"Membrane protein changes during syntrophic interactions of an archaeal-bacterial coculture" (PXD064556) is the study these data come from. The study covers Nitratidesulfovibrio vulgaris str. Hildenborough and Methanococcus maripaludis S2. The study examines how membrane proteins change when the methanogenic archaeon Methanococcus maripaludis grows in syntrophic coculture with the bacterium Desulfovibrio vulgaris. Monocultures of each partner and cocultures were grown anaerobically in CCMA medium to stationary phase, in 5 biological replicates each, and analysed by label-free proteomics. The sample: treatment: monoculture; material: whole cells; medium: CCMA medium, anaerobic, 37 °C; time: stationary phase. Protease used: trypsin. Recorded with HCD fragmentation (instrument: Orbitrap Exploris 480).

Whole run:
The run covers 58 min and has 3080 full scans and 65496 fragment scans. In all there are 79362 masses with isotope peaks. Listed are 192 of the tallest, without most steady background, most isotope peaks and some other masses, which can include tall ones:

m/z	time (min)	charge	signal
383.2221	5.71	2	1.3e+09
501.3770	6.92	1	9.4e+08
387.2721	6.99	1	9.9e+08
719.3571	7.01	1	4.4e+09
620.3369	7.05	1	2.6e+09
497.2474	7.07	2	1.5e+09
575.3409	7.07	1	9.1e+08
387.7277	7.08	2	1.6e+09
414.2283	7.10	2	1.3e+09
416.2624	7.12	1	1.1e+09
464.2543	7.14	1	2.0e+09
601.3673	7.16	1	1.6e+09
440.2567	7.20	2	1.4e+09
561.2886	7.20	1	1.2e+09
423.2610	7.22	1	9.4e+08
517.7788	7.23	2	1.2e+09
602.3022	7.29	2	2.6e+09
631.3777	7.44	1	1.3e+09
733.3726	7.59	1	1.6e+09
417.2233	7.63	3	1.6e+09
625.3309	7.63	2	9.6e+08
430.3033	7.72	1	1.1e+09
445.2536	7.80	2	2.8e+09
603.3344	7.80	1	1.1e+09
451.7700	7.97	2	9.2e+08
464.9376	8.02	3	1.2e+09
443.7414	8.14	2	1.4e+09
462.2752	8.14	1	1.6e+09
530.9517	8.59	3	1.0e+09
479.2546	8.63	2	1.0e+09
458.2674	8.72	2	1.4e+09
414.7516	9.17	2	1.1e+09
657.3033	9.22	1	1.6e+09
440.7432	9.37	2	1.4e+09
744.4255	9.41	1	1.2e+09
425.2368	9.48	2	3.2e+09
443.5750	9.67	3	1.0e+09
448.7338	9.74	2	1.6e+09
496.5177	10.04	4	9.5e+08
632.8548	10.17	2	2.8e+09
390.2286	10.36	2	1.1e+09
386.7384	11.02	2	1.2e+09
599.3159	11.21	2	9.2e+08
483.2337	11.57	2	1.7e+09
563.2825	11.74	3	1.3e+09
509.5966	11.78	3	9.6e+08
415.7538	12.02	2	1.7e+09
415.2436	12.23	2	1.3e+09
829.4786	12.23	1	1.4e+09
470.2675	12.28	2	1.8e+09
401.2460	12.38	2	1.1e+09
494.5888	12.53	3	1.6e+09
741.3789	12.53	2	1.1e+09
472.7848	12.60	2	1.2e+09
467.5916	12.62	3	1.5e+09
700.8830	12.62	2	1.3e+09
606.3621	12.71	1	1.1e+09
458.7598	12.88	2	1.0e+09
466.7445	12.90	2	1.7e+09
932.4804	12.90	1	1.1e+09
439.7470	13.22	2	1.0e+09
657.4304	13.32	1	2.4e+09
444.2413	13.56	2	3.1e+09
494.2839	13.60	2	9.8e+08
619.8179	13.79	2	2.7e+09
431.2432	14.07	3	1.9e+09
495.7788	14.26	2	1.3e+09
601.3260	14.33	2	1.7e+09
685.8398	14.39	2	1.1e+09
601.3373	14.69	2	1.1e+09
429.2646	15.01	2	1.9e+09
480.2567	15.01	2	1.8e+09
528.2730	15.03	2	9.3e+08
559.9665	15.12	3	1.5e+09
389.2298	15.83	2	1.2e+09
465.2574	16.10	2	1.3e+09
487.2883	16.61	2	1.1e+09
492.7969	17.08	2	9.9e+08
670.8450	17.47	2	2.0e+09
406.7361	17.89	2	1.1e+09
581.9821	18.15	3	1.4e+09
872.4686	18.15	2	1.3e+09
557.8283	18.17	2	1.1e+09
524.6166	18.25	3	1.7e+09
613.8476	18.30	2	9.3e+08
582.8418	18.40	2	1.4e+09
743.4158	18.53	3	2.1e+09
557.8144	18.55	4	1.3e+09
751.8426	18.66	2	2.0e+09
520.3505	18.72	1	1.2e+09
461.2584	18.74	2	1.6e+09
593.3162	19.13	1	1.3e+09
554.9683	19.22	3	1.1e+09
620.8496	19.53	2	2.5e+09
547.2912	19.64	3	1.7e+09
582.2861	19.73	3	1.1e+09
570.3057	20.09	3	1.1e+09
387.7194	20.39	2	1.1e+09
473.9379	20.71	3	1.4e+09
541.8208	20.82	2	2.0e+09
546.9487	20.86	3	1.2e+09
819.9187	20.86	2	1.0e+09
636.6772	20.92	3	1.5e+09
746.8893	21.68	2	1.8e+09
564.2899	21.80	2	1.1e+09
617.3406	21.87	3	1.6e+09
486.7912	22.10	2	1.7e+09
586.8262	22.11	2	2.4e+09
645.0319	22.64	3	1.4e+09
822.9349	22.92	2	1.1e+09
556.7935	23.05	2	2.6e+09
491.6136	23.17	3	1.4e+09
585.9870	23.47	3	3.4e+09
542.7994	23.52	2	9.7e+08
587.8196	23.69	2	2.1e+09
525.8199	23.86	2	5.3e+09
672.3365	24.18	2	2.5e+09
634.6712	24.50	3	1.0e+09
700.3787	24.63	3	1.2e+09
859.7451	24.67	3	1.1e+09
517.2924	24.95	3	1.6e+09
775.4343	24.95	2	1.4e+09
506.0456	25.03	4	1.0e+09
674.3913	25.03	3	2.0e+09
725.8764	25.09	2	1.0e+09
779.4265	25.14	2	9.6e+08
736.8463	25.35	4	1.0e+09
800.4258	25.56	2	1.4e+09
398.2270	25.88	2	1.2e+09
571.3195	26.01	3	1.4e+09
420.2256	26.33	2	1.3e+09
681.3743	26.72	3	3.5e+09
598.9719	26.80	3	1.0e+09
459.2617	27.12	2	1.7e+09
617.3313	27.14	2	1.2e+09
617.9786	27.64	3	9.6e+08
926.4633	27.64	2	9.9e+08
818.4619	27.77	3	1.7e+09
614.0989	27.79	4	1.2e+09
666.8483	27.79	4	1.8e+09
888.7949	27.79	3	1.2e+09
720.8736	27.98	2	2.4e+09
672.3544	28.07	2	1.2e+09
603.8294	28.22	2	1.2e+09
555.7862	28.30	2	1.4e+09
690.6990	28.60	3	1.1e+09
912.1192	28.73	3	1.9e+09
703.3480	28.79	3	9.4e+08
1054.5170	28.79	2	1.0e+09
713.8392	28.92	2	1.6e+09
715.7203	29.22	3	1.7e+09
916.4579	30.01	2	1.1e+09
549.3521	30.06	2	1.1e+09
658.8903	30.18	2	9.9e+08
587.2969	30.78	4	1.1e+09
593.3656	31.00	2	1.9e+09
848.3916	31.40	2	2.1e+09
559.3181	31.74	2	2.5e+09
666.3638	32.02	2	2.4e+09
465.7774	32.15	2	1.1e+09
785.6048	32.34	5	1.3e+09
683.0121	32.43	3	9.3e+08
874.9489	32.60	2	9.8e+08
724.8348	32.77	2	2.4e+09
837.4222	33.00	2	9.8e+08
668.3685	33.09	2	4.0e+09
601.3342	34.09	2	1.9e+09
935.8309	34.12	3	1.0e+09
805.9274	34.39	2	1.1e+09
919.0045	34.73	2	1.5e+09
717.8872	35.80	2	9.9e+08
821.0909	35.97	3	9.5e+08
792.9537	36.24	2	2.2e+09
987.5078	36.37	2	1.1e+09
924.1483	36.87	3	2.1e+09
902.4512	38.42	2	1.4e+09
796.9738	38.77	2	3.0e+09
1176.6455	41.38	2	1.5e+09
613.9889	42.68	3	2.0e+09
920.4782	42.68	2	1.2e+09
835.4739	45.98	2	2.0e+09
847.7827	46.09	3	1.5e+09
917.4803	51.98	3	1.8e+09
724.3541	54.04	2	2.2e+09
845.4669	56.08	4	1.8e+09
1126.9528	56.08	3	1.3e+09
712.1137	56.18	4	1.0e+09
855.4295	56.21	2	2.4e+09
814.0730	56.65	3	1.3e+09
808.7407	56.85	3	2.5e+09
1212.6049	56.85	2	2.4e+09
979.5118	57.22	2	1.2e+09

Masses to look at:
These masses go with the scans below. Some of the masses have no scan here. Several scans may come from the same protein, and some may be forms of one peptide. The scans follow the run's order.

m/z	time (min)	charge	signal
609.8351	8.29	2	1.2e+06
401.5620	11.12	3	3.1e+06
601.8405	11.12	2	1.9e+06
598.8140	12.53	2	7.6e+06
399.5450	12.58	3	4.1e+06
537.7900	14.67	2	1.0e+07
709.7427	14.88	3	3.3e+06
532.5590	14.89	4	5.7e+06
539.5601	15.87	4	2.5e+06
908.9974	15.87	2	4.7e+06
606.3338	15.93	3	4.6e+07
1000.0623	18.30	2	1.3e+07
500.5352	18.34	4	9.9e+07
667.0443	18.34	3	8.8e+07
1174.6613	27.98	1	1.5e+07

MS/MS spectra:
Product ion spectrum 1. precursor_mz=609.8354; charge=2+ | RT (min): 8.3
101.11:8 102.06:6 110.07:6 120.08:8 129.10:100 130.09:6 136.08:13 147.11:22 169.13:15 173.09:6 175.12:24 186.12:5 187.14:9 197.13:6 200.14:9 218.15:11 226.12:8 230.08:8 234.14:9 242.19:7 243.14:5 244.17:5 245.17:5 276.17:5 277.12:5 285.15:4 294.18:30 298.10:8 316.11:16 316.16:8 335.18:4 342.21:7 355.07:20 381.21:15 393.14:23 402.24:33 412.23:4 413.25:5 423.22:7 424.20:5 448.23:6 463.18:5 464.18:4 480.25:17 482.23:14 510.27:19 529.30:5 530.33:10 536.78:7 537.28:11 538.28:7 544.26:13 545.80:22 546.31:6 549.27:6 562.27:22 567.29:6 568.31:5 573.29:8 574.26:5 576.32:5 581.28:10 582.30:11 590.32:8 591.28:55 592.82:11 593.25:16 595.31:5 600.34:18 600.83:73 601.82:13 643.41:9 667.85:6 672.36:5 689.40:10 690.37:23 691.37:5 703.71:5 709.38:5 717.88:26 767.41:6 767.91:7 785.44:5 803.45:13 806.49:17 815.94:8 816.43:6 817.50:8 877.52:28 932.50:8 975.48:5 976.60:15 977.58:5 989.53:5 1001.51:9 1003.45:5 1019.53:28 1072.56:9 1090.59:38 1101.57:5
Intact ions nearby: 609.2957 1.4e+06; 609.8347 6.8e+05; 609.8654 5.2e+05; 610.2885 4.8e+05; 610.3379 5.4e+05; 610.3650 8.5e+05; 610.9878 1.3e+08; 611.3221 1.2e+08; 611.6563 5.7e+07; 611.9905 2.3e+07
Peak labels: 175.12 = y1 +R, 562.27 = y4 +W(ox)GQ, 690.37 = y5 +K, 803.45 = y6 +L, 402.24 = y6^2, 932.50 = y7 +E, 1019.53 = y8 +S, 510.27 = y8^2, 200.14 = b2 +KA, 529.30 = b5 +SEL, 544.26 = y4-H2O, 1001.51 = y8-H2O, 1072.56 = y9-H2O, 536.78 = y9-H2O^2, 537.28 = y9-NH3^2, 101.11 = a1, 600.83 = precursor-H2O^2, 102.06 = Imm-E
Proposed sequence: KASELKW(ox)GQR
How sure: 70%

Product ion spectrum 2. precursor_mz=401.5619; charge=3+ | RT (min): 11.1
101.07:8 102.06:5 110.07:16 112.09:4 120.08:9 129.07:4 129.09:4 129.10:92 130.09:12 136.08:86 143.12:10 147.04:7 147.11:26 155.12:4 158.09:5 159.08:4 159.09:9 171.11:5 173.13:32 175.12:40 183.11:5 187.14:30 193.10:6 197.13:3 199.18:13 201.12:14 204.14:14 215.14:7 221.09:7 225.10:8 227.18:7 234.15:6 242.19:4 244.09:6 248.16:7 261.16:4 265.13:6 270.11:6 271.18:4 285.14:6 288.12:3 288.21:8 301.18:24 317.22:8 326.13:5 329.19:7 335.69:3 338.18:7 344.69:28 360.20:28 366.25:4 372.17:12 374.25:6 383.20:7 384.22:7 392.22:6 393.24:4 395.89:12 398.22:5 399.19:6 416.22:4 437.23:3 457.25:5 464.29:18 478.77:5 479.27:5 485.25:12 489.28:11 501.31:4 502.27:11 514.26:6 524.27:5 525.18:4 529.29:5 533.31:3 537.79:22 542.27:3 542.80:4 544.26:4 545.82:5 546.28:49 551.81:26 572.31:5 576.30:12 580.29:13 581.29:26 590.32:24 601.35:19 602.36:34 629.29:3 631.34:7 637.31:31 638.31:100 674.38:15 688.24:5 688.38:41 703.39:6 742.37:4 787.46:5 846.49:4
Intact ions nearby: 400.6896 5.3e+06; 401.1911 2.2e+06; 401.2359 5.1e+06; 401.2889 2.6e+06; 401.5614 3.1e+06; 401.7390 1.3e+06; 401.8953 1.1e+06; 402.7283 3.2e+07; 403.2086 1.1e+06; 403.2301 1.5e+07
Peak labels: 175.12 = y1 +R, 360.20 = y3 +GQ, 546.28 = y4 +W, 674.38 = y5 +K, 787.46 = y6 +L, 502.27 = y8^2 +SE, 537.79 = y9^2 +A, 416.22 = b4, 158.09 = y1-NH3, 265.13 = y4-NH3^2, 183.11 = b2-NH3, 399.19 = b4-NH3, 395.89 = precursor-NH3^3, 101.07 = Imm-Q, 102.06 = Imm-E, 112.09 = Imm-R-NH3, 159.09 = Imm-W
Proposed sequence: KASELKWGQR
How sure: 99%
Likely interfering peptide: ISHFIGK [z=2] - 147.11 = y1, 201.12 = b2, 204.14 = y2, 317.22 = y3, 338.18 = b3, 464.29 = y4, 485.25 = b4, 601.35 = y5, 688.38 = y6

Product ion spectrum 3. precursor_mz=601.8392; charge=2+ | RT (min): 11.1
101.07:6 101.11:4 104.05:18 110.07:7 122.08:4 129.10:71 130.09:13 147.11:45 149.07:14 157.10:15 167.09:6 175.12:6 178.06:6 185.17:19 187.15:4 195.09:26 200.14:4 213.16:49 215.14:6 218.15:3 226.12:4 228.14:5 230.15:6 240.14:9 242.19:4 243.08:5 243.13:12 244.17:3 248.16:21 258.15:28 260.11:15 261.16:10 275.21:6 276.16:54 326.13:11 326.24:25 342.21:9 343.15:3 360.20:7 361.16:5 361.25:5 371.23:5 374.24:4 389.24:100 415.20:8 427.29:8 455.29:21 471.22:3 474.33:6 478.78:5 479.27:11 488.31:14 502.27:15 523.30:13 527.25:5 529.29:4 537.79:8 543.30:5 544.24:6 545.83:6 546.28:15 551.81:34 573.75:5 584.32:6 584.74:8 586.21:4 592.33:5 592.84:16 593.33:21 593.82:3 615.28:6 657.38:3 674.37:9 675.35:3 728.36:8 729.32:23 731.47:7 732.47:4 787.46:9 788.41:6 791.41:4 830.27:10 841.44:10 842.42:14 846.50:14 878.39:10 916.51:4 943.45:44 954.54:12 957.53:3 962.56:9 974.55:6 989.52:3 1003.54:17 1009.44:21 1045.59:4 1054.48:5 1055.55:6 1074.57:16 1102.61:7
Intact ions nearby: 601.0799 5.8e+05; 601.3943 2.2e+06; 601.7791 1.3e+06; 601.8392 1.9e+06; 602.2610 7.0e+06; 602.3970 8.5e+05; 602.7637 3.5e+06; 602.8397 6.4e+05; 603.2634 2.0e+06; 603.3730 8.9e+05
Same neutral mass as scan 2, in a different charge state and at about the same time. Shared peaks include scan 2's y1, y3, y4, y5, y6, y8^2 and y9^2.
Peak labels: 175.12 = y1 +R, 360.20 = y3 +GQ, 546.28 = y4 +W, 674.37 = y5 +K, 787.46 = y6 +L, 916.51 = y7 +E, 1003.54 = y8 +S, 502.27 = y8^2, 1074.57 = y9 +A, 537.79 = y9^2, 200.14 = b2 +KA, 529.29 = b5 +SEL, 101.11 = a1, 592.84 = precursor-H2O^2, 593.33 = precursor-NH3^2, 101.07 = Imm-Q
Proposed sequence: KASELKWGQR
How sure: 90%
Likely interfering peptide: GHMMEEDINK [z=2] - 147.11 = y1, 195.09 = b2, 261.16 = y2, 326.13 = b3, 374.24 = y3, 586.21 = b5, 878.39 = y7, 1009.44 = y8

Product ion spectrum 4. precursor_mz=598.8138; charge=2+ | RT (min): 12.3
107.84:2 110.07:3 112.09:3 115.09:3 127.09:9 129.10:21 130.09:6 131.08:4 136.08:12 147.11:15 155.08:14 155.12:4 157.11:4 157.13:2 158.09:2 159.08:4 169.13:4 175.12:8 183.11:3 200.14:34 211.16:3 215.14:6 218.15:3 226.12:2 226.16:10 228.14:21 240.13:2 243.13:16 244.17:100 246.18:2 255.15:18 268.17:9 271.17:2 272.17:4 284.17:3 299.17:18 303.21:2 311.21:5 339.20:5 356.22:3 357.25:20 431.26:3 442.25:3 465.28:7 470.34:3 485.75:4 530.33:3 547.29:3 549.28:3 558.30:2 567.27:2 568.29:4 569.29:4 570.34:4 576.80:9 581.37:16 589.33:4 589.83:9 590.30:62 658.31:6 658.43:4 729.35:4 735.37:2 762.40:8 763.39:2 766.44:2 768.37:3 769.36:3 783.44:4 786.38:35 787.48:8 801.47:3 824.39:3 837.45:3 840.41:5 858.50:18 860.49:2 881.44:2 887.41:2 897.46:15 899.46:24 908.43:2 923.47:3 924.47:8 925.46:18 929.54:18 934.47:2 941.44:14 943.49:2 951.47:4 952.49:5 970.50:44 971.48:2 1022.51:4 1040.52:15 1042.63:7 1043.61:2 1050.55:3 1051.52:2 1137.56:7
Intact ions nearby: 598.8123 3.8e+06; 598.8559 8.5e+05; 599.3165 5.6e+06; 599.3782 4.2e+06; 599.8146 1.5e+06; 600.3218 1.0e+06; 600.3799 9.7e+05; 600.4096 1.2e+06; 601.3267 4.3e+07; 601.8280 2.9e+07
Peak labels: 175.12 = y1 +R, 272.17 = y2 +P, 549.28 = y5 +GGY, 769.36 = y7 +GY, 840.41 = y8 +A, 941.44 = y9 +T, 1040.52 = y10 +V, 762.40 = b8, 925.46 = b9 +Y, 1022.51 = b10 +P, 157.11 = y1-H2O, 158.09 = y1-NH3, 255.15 = y2-NH3, 908.43 = b9-NH3, 897.46 = a9, 590.30 = precursor-NH3^2, 112.09 = Imm-R-NH3, 136.08 = Imm-Y
Proposed sequence: RVTAGYGGYPR
How sure: 95%

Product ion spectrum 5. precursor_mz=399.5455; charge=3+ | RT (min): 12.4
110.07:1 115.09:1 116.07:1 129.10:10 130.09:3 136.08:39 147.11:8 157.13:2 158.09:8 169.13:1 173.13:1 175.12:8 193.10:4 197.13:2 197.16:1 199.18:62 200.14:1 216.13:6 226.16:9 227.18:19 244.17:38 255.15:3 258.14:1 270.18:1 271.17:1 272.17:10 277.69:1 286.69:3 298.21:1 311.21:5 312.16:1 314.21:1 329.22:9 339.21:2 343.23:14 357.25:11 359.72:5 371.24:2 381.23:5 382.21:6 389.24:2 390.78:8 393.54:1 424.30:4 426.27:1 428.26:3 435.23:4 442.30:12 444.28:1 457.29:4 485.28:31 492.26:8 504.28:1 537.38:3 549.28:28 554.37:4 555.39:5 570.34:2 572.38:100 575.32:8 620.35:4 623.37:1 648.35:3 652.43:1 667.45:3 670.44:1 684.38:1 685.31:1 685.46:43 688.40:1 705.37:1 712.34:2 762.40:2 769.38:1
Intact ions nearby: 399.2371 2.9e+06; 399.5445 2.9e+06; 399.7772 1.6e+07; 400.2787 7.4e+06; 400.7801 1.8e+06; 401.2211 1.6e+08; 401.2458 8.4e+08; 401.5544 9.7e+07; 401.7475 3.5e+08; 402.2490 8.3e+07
Same neutral mass as scan 4, at another charge and at about the same time. The peaks in common include scan 4's b8, y1, y2 and y5.
Peak labels: 175.12 = y1 +R, 272.17 = y2 +P, 435.23 = y3 +Y, 492.26 = y4 +G, 549.28 = y5 +G, 712.34 = y6 +Y, 428.26 = b4, 485.28 = b5 +G, 648.35 = b6 +Y, 705.37 = b7 +G, 762.40 = b8 +G, 158.09 = y1-NH3, 255.15 = y2-NH3, 457.29 = a5, 620.35 = a6, 393.54 = precursor-H2O^3, 136.08 = Imm-Y
Proposed sequence: RVTAGYGGYPR
How sure: 99%

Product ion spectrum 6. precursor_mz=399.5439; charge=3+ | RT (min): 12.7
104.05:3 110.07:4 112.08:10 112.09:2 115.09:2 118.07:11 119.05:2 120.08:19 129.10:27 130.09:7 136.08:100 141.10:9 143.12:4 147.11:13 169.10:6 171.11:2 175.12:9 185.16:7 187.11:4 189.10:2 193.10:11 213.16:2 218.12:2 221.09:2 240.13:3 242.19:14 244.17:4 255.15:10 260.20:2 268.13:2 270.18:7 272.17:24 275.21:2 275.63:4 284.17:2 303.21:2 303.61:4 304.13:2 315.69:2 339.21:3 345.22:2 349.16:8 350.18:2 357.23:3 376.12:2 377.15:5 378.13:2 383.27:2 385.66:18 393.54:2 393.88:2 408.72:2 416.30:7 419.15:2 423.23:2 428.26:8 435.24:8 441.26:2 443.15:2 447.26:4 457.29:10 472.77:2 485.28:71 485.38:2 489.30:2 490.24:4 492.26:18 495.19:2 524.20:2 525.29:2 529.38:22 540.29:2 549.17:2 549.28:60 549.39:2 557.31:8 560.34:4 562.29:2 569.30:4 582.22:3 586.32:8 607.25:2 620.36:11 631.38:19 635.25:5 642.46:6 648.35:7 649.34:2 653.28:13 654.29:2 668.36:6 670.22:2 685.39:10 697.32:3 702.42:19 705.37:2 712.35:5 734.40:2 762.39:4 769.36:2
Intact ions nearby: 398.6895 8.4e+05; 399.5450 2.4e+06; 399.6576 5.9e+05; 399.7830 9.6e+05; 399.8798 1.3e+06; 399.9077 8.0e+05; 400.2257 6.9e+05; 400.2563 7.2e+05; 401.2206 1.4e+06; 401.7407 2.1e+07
The same neutral mass as scan 4, at another charge and at about the same time. The peaks in common include that scan's b8, y1, y2, y5 and y7.
Peak labels: 175.12 = y1 +R, 272.17 = y2 +P, 435.24 = y3 +Y, 218.12 = y3^2, 492.26 = y4 +G, 549.28 = y5 +G, 712.35 = y6 +Y, 769.36 = y7 +G, 357.23 = b3 +RVT, 428.26 = b4 +A, 485.28 = b5 +G, 648.35 = b6 +Y, 705.37 = b7 +G, 762.39 = b8 +G, 255.15 = y2-NH3, 120.08 = b2-NH3^2, 339.21 = b3-H2O, 457.29 = a5, 620.36 = a6, 734.40 = a8, 393.54 = precursor-H2O^3, 193.10 = GY-CO internal, 221.09 = GY internal, 112.09 = Imm-R-NH3, 136.08 = Imm-Y, 393.88 = precursor-H2O^3 M+1
Proposed sequence: RVTAGYGGYPR
How sure: 99%

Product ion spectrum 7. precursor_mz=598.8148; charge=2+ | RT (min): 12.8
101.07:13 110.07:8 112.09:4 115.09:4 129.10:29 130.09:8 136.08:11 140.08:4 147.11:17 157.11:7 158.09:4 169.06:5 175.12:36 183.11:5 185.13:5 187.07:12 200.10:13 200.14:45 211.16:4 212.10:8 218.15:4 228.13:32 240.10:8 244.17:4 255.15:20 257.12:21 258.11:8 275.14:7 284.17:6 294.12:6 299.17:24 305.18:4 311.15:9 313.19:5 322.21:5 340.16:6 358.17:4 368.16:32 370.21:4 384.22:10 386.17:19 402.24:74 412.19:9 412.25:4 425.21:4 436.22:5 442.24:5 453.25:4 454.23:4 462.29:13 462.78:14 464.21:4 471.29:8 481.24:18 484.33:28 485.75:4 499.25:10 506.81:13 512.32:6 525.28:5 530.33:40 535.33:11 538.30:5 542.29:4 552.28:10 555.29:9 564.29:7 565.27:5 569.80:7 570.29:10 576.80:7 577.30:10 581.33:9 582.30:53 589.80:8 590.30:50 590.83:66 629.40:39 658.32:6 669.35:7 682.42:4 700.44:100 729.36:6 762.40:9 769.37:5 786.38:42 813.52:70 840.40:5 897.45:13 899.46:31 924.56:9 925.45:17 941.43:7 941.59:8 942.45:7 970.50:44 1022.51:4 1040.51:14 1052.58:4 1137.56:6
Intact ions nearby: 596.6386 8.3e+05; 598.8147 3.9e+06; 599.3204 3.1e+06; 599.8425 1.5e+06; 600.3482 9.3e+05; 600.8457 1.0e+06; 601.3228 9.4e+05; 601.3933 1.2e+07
The same precursor as scan 4 and at about the same time. Recurring here: scan 4's b8, b9, b10, y1, y7, y8, y9 and y10.
Peak labels: 175.12 = y1 +R, 769.37 = y7, 840.40 = y8 +A, 941.43 = y9 +T, 1040.51 = y10 +V, 762.40 = b8, 925.45 = b9 +Y, 1022.51 = b10 +P, 157.11 = y1-H2O, 158.09 = y1-NH3, 255.15 = y2-NH3, 412.19 = y8-NH3^2, 454.23 = b9-H2O^2, 897.45 = a9, 589.80 = precursor-H2O^2, 590.30 = precursor-NH3^2, 112.09 = Imm-R-NH3, 136.08 = Imm-Y
Proposed sequence: RVTAGYGGYPR
How sure: 90%

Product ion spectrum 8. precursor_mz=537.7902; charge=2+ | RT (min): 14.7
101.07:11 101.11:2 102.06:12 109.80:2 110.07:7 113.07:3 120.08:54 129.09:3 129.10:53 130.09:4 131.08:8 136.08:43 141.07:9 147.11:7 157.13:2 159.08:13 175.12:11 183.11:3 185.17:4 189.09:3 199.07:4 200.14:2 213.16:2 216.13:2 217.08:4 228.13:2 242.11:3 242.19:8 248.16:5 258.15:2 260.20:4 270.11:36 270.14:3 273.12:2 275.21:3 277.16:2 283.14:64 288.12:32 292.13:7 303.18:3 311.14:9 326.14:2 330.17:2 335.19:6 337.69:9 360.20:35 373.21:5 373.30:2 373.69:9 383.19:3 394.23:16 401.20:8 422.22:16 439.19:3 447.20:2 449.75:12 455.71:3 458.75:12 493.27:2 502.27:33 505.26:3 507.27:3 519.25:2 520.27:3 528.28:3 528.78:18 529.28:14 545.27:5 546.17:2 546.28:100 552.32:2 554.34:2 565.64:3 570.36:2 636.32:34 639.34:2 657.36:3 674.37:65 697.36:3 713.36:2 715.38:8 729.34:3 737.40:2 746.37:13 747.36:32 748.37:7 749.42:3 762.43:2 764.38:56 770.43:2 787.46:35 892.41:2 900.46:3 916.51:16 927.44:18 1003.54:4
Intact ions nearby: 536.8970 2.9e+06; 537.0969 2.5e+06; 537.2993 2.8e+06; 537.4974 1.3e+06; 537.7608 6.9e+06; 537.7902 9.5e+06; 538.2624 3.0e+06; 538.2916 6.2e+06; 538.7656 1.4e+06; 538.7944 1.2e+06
Relative to scan 3, the neutral mass is about 128.10 Da lighter. Shared peaks include scan 3's y1, y3, y4, y5, y6, y7, y8 and y8^2. Shifted by that mass: that scan's b5 to 401.20 (b4 here).
Peak labels: 175.12 = y1 +R, 303.18 = y2 +Q, 360.20 = y3 +G, 546.28 = y4 +W, 674.37 = y5 +K, 337.69 = y5^2, 787.46 = y6 +L, 394.23 = y6^2, 916.51 = y7 +E, 458.75 = y7^2, 1003.54 = y8 +S, 502.27 = y8^2, 159.08 = b2 +AS, 288.12 = b3 +E, 401.20 = b4 +L, 715.38 = b6 +KW, 900.46 = b8 +GQ, 770.43 = y6-NH3, 449.75 = y7-H2O^2, 493.27 = y8-H2O^2, 141.07 = b2-H2O, 270.11 = b3-H2O, 697.36 = b6-H2O, 131.08 = a2, 373.21 = a4, 528.78 = precursor-H2O^2, 529.28 = precursor-NH3^2, 189.09 = SE-CO internal, 199.07 = SE-H2O internal, 217.08 = SE internal, 242.19 = LK internal, 330.17 = SEL internal, 101.07 = Imm-Q, 101.11 = Imm-K, 102.06 = Imm-E
Proposed sequence: ASELKWGQR
How sure: 99%
Likely interfering peptide: FYQVDSSTK [z=2] - 147.11 = y1, 248.16 = y2, 311.14 = b2, 335.19 = y3, 422.22 = y4, 636.32 = y6, 764.38 = y7, 927.44 = y8

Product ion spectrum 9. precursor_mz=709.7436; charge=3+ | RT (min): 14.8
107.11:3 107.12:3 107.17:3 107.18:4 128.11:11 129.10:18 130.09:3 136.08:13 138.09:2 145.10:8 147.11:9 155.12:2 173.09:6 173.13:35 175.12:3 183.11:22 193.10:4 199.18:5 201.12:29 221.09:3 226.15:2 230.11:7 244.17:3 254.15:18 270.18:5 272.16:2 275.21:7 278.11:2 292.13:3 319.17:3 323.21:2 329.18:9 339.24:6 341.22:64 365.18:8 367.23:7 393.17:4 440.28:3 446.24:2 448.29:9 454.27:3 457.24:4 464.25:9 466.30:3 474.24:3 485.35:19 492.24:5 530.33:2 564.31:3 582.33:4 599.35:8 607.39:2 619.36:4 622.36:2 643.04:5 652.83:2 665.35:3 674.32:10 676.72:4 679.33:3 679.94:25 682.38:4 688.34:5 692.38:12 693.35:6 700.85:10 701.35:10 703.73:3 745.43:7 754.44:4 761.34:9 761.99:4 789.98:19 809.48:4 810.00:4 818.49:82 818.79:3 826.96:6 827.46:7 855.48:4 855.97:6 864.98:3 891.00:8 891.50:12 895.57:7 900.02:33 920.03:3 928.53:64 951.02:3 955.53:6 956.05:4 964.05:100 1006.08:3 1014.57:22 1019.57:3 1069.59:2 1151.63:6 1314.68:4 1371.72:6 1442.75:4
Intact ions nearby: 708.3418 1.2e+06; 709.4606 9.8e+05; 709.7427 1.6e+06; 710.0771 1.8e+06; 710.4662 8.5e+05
Peak labels: 147.11 = y1 +K, 275.21 = y2 +K, 485.35 = y4 +PI, 895.57 = y9, 448.29 = y9^2, 679.94 = y13^2, 789.98 = y15^2 +GY, 818.49 = y16^2 +G, 900.02 = y17^2 +Y, 928.53 = y18^2 +G, 619.36 = y18^3, 964.05 = y19^2 +A, 643.04 = y19^3, 1014.57 = y20^2 +T, 676.72 = y20^3, 201.12 = b2 +VT, 272.16 = b3 +A, 329.18 = b4 +G, 492.24 = b5 +Y, 665.35 = b13^2, 129.10 = y1-H2O, 130.09 = y1-NH3, 891.50 = y17-NH3^2, 955.53 = y19-NH3^2, 183.11 = b2-H2O, 254.15 = b3-H2O, 474.24 = b5-H2O, 173.13 = a2, 244.17 = a3, 464.25 = a5, 145.10 = TA-CO internal, 173.09 = TA internal, 193.10 = GY-CO internal, 221.09 = GY internal, 230.11 = TAG internal, 278.11 = GYG internal, 292.13 = AGY internal, 339.24 = KPI internal, 136.08 = Imm-Y
Proposed sequence: VTAGYGGYPRPLPGGAKPIKK
How sure: 99%

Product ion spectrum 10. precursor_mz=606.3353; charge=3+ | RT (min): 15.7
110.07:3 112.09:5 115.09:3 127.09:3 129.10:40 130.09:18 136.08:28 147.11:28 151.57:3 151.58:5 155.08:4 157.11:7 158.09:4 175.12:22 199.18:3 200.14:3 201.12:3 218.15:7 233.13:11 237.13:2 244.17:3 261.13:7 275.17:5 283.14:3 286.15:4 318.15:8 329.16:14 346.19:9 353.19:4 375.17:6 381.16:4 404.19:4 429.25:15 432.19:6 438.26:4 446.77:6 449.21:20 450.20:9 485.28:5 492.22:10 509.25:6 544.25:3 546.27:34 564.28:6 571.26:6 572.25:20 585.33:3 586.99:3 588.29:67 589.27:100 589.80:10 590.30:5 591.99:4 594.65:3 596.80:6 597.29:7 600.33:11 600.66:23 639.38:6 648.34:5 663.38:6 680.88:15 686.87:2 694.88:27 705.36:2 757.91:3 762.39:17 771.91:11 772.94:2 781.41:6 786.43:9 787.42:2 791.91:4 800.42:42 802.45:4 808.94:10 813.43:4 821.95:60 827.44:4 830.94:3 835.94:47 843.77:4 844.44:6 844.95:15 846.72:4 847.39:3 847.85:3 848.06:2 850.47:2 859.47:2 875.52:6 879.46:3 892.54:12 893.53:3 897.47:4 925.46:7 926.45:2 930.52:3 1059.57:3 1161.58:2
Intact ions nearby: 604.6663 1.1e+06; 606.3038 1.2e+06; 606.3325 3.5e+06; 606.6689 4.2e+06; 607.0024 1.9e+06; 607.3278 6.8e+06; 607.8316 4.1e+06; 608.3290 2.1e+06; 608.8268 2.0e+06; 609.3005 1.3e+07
Compared with scan 5, this peptide measures about 620.37 Da heavier. Shared peaks include that scan's b5, b6, b7 and b8. Moved by the same mass: that scan's y2 to 892.54 (y9 here).
Peak labels: 147.11 = y1 +K, 218.15 = y2 +A, 275.17 = y3 +G, 429.25 = y5 +PG, 639.38 = y7 +PL, 892.54 = y9 +PR, 446.77 = y9^2, 585.33 = y12^2 +GGY, 781.41 = y16^2, 830.94 = y17^2 +V, 485.28 = b5, 648.34 = b6 +Y, 705.36 = b7 +G, 353.19 = b7^2, 762.39 = b8 +G, 925.46 = b9 +Y, 589.80 = b11^2 +PR, 694.88 = b13^2 +PL, 771.91 = b15^2 +PG, 800.42 = b16^2 +G, 835.94 = b17^2 +A, 129.10 = y1-H2O, 130.09 = y1-NH3, 200.14 = y2-H2O, 201.12 = y2-NH3, 875.52 = y9-NH3, 438.26 = y9-NH3^2, 821.95 = y17-H2O^2, 1161.58 = b11-NH3, 791.91 = b16-NH3^2, 827.44 = b17-NH3^2, 600.33 = precursor-H2O^3, 600.66 = precursor-NH3^3, 127.09 = PG-CO internal, 155.08 = PG internal, 233.13 = YP-CO internal, 261.13 = YP internal, 283.14 = PGGA internal, 318.15 = GYP internal, 375.17 = GGYP internal, 112.09 = Imm-R-NH3, 136.08 = Imm-Y
Proposed sequence: RVTAGYGGYPRPLPGGAK
How sure: 99%

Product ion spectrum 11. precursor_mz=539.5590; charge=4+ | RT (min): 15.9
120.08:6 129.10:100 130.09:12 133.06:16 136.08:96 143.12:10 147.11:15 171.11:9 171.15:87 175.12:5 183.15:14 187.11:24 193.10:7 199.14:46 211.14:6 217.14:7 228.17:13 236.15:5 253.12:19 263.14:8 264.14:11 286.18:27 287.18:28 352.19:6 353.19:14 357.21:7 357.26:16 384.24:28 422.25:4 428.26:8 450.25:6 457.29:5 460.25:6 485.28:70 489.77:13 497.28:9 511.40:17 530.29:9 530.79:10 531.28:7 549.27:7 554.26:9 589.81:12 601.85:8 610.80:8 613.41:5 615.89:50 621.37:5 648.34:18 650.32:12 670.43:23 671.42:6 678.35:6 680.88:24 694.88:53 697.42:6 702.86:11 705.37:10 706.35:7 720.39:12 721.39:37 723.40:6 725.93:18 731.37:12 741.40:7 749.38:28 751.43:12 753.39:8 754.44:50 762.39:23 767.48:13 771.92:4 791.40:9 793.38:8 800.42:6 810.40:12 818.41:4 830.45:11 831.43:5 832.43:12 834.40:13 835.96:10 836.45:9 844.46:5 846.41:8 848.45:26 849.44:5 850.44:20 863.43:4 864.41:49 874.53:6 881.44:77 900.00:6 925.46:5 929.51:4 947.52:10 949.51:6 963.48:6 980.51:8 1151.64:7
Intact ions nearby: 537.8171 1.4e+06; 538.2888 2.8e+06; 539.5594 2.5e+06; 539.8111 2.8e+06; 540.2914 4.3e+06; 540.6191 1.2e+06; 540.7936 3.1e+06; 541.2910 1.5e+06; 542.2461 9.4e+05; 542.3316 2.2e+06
Against scan 10, the neutral mass is about 338.22 Da heavier. The peaks in common include that scan's b8, b9, b11^2, b13^2, b15^2, b16^2, b17^2 and y1. Moved by the same mass, divided by the ion's charge: that scan's y3 to 613.41 (y6 here), y5 to 767.48 (y8 here), y9^2 to 615.89 (y12^2 here), y12^2 to 754.44 (y15^2 here).
Peak labels: 147.11 = y1 +K, 613.41 = y6, 670.43 = y7 +G, 767.48 = y8 +P, 384.24 = y8^2, 615.89 = y12^2, 697.42 = y13^2 +Y, 725.93 = y14^2 +G, 754.44 = y15^2 +G, 428.26 = b4, 485.28 = b5 +G, 648.34 = b6 +Y, 705.37 = b7 +G, 353.19 = b7^2, 762.39 = b8 +G, 925.46 = b9 +Y, 589.81 = b11^2 +PR, 694.88 = b13^2 +PL, 771.92 = b15^2 +PG, 800.42 = b16^2 +G, 835.96 = b17^2 +A, 900.00 = b18^2 +K, 129.10 = y1-H2O, 130.09 = y1-NH3, 120.08 = b2-NH3^2, 457.29 = a5, 136.08 = Imm-Y
Proposed sequence: RVTAGYGGYPRPLPGGAKPIK
How sure: 99%

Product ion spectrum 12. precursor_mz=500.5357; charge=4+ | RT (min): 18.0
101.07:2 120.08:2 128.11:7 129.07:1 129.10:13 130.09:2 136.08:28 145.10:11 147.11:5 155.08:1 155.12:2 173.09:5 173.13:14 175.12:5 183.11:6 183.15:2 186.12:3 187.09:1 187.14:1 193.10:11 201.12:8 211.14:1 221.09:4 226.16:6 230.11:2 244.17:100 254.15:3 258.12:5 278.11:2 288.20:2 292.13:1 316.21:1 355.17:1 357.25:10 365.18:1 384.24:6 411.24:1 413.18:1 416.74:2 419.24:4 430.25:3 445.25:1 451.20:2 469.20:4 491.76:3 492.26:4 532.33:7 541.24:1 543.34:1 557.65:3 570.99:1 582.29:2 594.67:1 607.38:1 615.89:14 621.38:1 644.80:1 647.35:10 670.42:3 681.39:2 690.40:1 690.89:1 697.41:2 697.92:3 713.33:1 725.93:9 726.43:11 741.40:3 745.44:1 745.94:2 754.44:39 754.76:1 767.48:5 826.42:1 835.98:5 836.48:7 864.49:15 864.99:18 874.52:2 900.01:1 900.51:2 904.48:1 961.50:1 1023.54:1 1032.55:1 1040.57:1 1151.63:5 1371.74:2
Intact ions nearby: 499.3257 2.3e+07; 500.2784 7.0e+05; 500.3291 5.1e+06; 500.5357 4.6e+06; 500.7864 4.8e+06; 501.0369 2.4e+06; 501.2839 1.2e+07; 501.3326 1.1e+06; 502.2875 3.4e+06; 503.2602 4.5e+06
Compared with scan 9, this peptide measures about 128.10 Da lighter. Recurring here: scan 9's b2 and y1. Moved by the same mass, divided by the ion's charge: scan 9's y4 to 357.25 (y3 here), y9 to 767.48 (y8 here), y9^2 to 384.24 (y8^2 here), y13^2 to 615.89 (y12^2 here), y15^2 to 725.93 (y14^2 here).
Peak labels: 147.11 = y1 +K, 357.25 = y3 +PI, 670.42 = y7, 767.48 = y8 +P, 384.24 = y8^2, 615.89 = y12^2, 697.41 = y13^2 +Y, 725.93 = y14^2 +G, 754.44 = y15^2 +G, 835.98 = y16^2 +Y, 557.65 = y16^3, 864.49 = y17^2 +G, 900.01 = y18^2 +A, 201.12 = b2 +VT, 129.10 = y1-H2O, 130.09 = y1-NH3, 607.38 = y12-NH3^2, 183.11 = b2-H2O, 254.15 = b3-H2O, 173.13 = a2, 244.17 = a3, 101.07 = AG-CO internal, 129.07 = AG internal, 145.10 = TA-CO internal, 155.08 = PG internal, 173.09 = TA internal, 183.15 = PL-CO internal, 193.10 = GY-CO internal, 211.14 = PL internal, 221.09 = GY internal, 226.16 = KP internal, 230.11 = TAG internal, 278.11 = GYG internal, 292.13 = AGY internal, 411.24 = PGGAK internal, 136.08 = Imm-Y, 697.92 = y13^2 M+1, 726.43 = y14^2 M+1, 836.48 = y16^2 M+1, 864.99 = y17^2 M+1, 900.51 = y18^2 M+1
Proposed sequence: VTAGYGGYPRPLPGGAKPIK
How sure: 90%
Alternatives: VTAGYGGYPRPLPGGAKIPK, 5%

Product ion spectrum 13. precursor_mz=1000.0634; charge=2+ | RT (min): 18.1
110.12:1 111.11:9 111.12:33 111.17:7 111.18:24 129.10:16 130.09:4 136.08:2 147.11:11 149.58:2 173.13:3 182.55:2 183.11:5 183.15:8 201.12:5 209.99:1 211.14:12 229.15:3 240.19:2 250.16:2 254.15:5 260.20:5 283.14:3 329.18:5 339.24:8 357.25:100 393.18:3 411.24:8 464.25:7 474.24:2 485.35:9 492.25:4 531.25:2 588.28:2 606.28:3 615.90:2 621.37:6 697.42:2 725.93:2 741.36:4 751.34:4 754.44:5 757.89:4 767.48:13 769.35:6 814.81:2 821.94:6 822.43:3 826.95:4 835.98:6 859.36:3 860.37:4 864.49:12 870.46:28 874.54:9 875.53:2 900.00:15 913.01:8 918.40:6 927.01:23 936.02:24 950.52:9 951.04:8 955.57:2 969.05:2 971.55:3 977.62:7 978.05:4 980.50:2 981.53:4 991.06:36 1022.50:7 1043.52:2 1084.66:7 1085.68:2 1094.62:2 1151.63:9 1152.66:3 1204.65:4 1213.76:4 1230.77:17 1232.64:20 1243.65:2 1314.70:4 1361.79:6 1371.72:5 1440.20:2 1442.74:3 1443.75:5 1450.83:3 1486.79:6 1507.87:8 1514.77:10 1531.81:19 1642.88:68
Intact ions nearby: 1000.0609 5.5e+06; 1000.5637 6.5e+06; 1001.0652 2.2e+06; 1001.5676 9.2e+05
Same neutral mass as scan 12, at another charge and at about the same time. The peaks in common include that scan's y8, y12^2, y13^2, y14^2, y15^2, y16^2, y17^2 and y18^2.
Peak labels: 147.11 = y1 +K, 260.20 = y2 +I, 357.25 = y3 +P, 485.35 = y4 +K, 767.48 = y8, 977.62 = y10 +PL, 1230.77 = y12 +PR, 615.90 = y12^2, 697.42 = y13^2 +Y, 1450.83 = y14 +G, 725.93 = y14^2, 1507.87 = y15 +G, 754.44 = y15^2, 835.98 = y16^2 +Y, 864.49 = y17^2 +G, 900.00 = y18^2 +A, 950.52 = y19^2 +T, 201.12 = b2 +VT, 329.18 = b4 +AG, 492.25 = b5 +Y, 606.28 = b7 +GG, 769.35 = b8 +Y, 1022.50 = b10 +PR, 1232.64 = b12 +PL, 1443.75 = b15 +PGG, 1514.77 = b16 +A, 757.89 = b16^2, 1642.88 = b17 +K, 821.94 = b17^2, 870.46 = b18^2 +P, 927.01 = b19^2 +I, 129.10 = y1-H2O, 130.09 = y1-NH3, 339.24 = y3-H2O, 1213.76 = y12-NH3, 183.11 = b2-H2O, 254.15 = b3-H2O, 474.24 = b5-H2O, 531.25 = b6-H2O, 588.28 = b7-H2O, 751.34 = b8-H2O, 173.13 = a2, 464.25 = a5, 741.36 = a8, 1204.65 = a12, 1486.79 = a16, 991.06 = precursor-H2O^2, 183.15 = PL-CO internal, 211.14 = PL internal, 283.14 = PGGA internal, 393.18 = TAGY internal, 411.24 = PGGAK internal, 136.08 = Imm-Y
Proposed sequence: VTAGYGGYPRPLPGGAKPIK
How sure: 99%

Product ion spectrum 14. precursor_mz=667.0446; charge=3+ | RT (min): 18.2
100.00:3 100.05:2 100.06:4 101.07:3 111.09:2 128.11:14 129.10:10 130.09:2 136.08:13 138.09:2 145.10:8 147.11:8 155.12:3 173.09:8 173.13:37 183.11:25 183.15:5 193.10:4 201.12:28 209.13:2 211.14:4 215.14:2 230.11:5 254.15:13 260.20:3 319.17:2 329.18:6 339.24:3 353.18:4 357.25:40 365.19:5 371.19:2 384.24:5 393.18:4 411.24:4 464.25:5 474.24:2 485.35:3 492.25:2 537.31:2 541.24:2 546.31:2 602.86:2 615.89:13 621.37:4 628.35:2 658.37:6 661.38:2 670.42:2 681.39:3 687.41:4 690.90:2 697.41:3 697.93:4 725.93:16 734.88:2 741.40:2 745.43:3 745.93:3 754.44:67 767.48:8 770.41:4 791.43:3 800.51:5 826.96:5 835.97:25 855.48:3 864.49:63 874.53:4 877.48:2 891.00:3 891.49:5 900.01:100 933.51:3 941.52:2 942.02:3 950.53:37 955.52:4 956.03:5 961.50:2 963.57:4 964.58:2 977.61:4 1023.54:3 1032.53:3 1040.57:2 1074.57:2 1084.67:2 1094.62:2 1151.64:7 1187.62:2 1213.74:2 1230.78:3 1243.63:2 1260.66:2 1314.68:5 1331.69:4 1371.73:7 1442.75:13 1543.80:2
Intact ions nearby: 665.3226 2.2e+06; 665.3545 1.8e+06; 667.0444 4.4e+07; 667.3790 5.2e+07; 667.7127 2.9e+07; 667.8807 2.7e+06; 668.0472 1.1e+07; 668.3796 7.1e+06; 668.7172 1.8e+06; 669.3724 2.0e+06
The same neutral mass as scan 13, at another charge and at about the same time. The peaks in common include that scan's y12^2, y13^2, y14^2, y15^2, y16^2, y17^2, y18^2 and y19^2.
Peak labels: 147.11 = y1 +K, 260.20 = y2 +I, 357.25 = y3 +P, 485.35 = y4 +K, 670.42 = y7 +GGA, 767.48 = y8 +P, 384.24 = y8^2, 977.61 = y10 +PL, 1230.78 = y12 +PR, 615.89 = y12^2, 697.41 = y13^2 +Y, 725.93 = y14^2 +G, 754.44 = y15^2 +G, 835.97 = y16^2 +Y, 864.49 = y17^2 +G, 900.01 = y18^2 +A, 950.53 = y19^2 +T, 201.12 = b2 +VT, 329.18 = b4 +AG, 492.25 = b5 +Y, 129.10 = y1-H2O, 130.09 = y1-NH3, 339.24 = y3-H2O, 1213.74 = y12-NH3, 745.93 = y15-NH3^2, 891.49 = y18-NH3^2, 941.52 = y19-H2O^2, 942.02 = y19-NH3^2, 183.11 = b2-H2O, 254.15 = b3-H2O, 474.24 = b5-H2O, 173.13 = a2, 464.25 = a5, 145.10 = TA-CO internal, 173.09 = TA internal, 183.15 = PL-CO internal, 211.14 = PL internal, 230.11 = TAG internal, 393.18 = TAGY internal, 411.24 = PGGAK internal, 136.08 = Imm-Y
Proposed sequence: VTAGYGGYPRPLPGGAKPIK
How sure: 99%

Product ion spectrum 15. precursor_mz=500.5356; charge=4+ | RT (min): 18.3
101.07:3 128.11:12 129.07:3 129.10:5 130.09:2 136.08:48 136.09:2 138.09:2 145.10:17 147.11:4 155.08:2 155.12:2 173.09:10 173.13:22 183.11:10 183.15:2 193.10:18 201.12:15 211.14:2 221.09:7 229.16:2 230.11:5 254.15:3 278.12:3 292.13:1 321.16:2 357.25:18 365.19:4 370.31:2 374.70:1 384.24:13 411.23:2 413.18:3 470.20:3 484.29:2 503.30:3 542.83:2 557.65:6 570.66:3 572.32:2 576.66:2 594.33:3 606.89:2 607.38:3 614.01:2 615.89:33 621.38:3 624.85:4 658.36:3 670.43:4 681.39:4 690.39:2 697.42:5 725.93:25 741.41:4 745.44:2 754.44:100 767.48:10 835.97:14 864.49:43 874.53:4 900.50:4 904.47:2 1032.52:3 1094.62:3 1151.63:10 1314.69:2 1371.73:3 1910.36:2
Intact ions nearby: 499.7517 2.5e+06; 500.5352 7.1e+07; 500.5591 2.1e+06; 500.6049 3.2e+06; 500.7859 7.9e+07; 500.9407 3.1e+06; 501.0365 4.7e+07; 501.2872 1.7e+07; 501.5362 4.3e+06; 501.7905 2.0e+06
Same precursor as scan 12 and at about the same time. Shared peaks include that scan's y8^2, y12^2, y13^2, y14^2, y15^2, y16^2, y16^3 and y17^2.
Peak labels: 147.11 = y1 +K, 357.25 = y3 +PI, 670.43 = y7, 767.48 = y8 +P, 384.24 = y8^2, 615.89 = y12^2, 697.42 = y13^2 +Y, 725.93 = y14^2 +G, 484.29 = y14^3, 754.44 = y15^2 +G, 503.30 = y15^3, 835.97 = y16^2 +Y, 557.65 = y16^3, 864.49 = y17^2 +G, 576.66 = y17^3, 201.12 = b2 +VT, 129.10 = y1-H2O, 130.09 = y1-NH3, 607.38 = y12-NH3^2, 183.11 = b2-H2O, 254.15 = b3-H2O, 173.13 = a2, 101.07 = AG-CO internal, 129.07 = AG internal, 145.10 = TA-CO internal, 155.08 = PG internal, 173.09 = TA internal, 183.15 = PL-CO internal, 193.10 = GY-CO internal, 211.14 = PL internal, 221.09 = GY internal, 230.11 = TAG internal, 278.12 = GYG internal, 292.13 = AGY internal, 411.23 = PGGAK internal, 136.08 = Imm-Y
Proposed sequence: VTAGYGGYPRPLPGGAKPIK
How sure: 99%

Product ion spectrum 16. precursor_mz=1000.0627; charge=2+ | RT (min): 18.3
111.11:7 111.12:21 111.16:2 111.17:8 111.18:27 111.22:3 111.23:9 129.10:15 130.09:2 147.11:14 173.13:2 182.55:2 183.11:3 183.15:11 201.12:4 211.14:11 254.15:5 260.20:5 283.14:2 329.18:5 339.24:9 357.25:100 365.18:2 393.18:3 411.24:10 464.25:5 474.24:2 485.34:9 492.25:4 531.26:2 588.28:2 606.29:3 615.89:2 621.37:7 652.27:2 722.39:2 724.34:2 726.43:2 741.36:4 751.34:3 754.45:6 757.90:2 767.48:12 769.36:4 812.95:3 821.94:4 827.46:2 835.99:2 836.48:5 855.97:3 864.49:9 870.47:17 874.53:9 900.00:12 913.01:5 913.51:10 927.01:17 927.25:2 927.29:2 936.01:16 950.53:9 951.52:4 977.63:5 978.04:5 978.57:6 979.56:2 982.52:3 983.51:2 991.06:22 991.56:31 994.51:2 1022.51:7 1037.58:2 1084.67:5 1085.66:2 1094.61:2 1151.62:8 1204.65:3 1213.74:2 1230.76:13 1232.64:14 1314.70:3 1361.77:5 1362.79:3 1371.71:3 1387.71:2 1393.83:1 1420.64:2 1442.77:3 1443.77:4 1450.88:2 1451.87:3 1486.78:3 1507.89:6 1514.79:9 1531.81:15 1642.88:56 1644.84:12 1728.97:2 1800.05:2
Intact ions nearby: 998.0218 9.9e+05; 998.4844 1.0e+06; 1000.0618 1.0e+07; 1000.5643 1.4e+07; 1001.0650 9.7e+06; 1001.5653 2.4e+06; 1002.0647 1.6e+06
The same neutral mass as scan 14, in a different charge state and at about the same time. Shared peaks include scan 14's y10, y12, y12^2, y15^2, y16^2, y17^2, y18^2 and y19^2.
Peak labels: 147.11 = y1 +K, 260.20 = y2 +I, 357.25 = y3 +P, 485.34 = y4 +K, 767.48 = y8, 977.63 = y10 +PL, 1230.76 = y12 +PR, 615.89 = y12^2, 1393.83 = y13 +Y, 1450.88 = y14 +G, 1507.89 = y15 +G, 754.45 = y15^2, 835.99 = y16^2 +Y, 864.49 = y17^2 +G, 900.00 = y18^2 +A, 950.53 = y19^2 +T, 201.12 = b2 +VT, 329.18 = b4 +AG, 492.25 = b5 +Y, 606.29 = b7 +GG, 769.36 = b8 +Y, 1022.51 = b10 +PR, 1232.64 = b12 +PL, 1443.77 = b15 +PGG, 722.39 = b15^2, 1514.79 = b16 +A, 757.90 = b16^2, 1642.88 = b17 +K, 821.94 = b17^2, 870.47 = b18^2 +P, 927.01 = b19^2 +I, 129.10 = y1-H2O, 130.09 = y1-NH3, 339.24 = y3-H2O, 1213.74 = y12-NH3, 827.46 = y16-NH3^2, 855.97 = y17-NH3^2, 183.11 = b2-H2O, 254.15 = b3-H2O, 474.24 = b5-H2O, 531.26 = b6-H2O, 588.28 = b7-H2O, 751.34 = b8-H2O, 812.95 = b17-H2O^2, 173.13 = a2, 464.25 = a5, 741.36 = a8, 1204.65 = a12, 1486.78 = a16, 991.06 = precursor-H2O^2, 991.56 = precursor-NH3^2, 183.15 = PL-CO internal, 211.14 = PL internal, 283.14 = PGGA internal, 393.18 = TAGY internal, 411.24 = PGGAK internal
Proposed sequence: VTAGYGGYPRPLPGGAKPIK
How sure: 99%

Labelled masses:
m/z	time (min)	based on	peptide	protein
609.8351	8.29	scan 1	KASELKW(ox)GQR (uncertain)	rpl44e, if the peptide is right
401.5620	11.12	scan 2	KASELKWGQR	rpl44e
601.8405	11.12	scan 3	KASELKWGQR	rpl44e
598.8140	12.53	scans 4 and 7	RVTAGYGGYPR	rpl44e
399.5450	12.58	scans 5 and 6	RVTAGYGGYPR	rpl44e
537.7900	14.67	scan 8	ASELKWGQR	rpl44e
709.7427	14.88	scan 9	VTAGYGGYPRPLPGGAKPIKK	rpl44e
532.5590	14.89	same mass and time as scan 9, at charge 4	VTAGYGGYPRPLPGGAKPIKK	rpl44e
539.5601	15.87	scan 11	RVTAGYGGYPRPLPGGAKPIK	rpl44e
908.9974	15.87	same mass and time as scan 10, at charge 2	RVTAGYGGYPRPLPGGAK	rpl44e
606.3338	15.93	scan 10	RVTAGYGGYPRPLPGGAK	rpl44e
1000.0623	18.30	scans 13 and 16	VTAGYGGYPRPLPGGAKPIK	rpl44e
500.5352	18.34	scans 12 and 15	VTAGYGGYPRPLPGGAKPIK	rpl44e
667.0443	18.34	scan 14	VTAGYGGYPRPLPGGAKPIK	rpl44e
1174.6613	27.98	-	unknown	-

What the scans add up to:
- Scans 2, 3, 4, 5, 6, 7, 8, 9, 10, 11, 12, 13, 14, 15 and 16: 7 peptides of Large ribosomal subunit protein eL42 (rpl44e, Q6LWK0). These scans cover residues 29-38 and 42-63 of its 93 residues. Scan 1 may belong here too.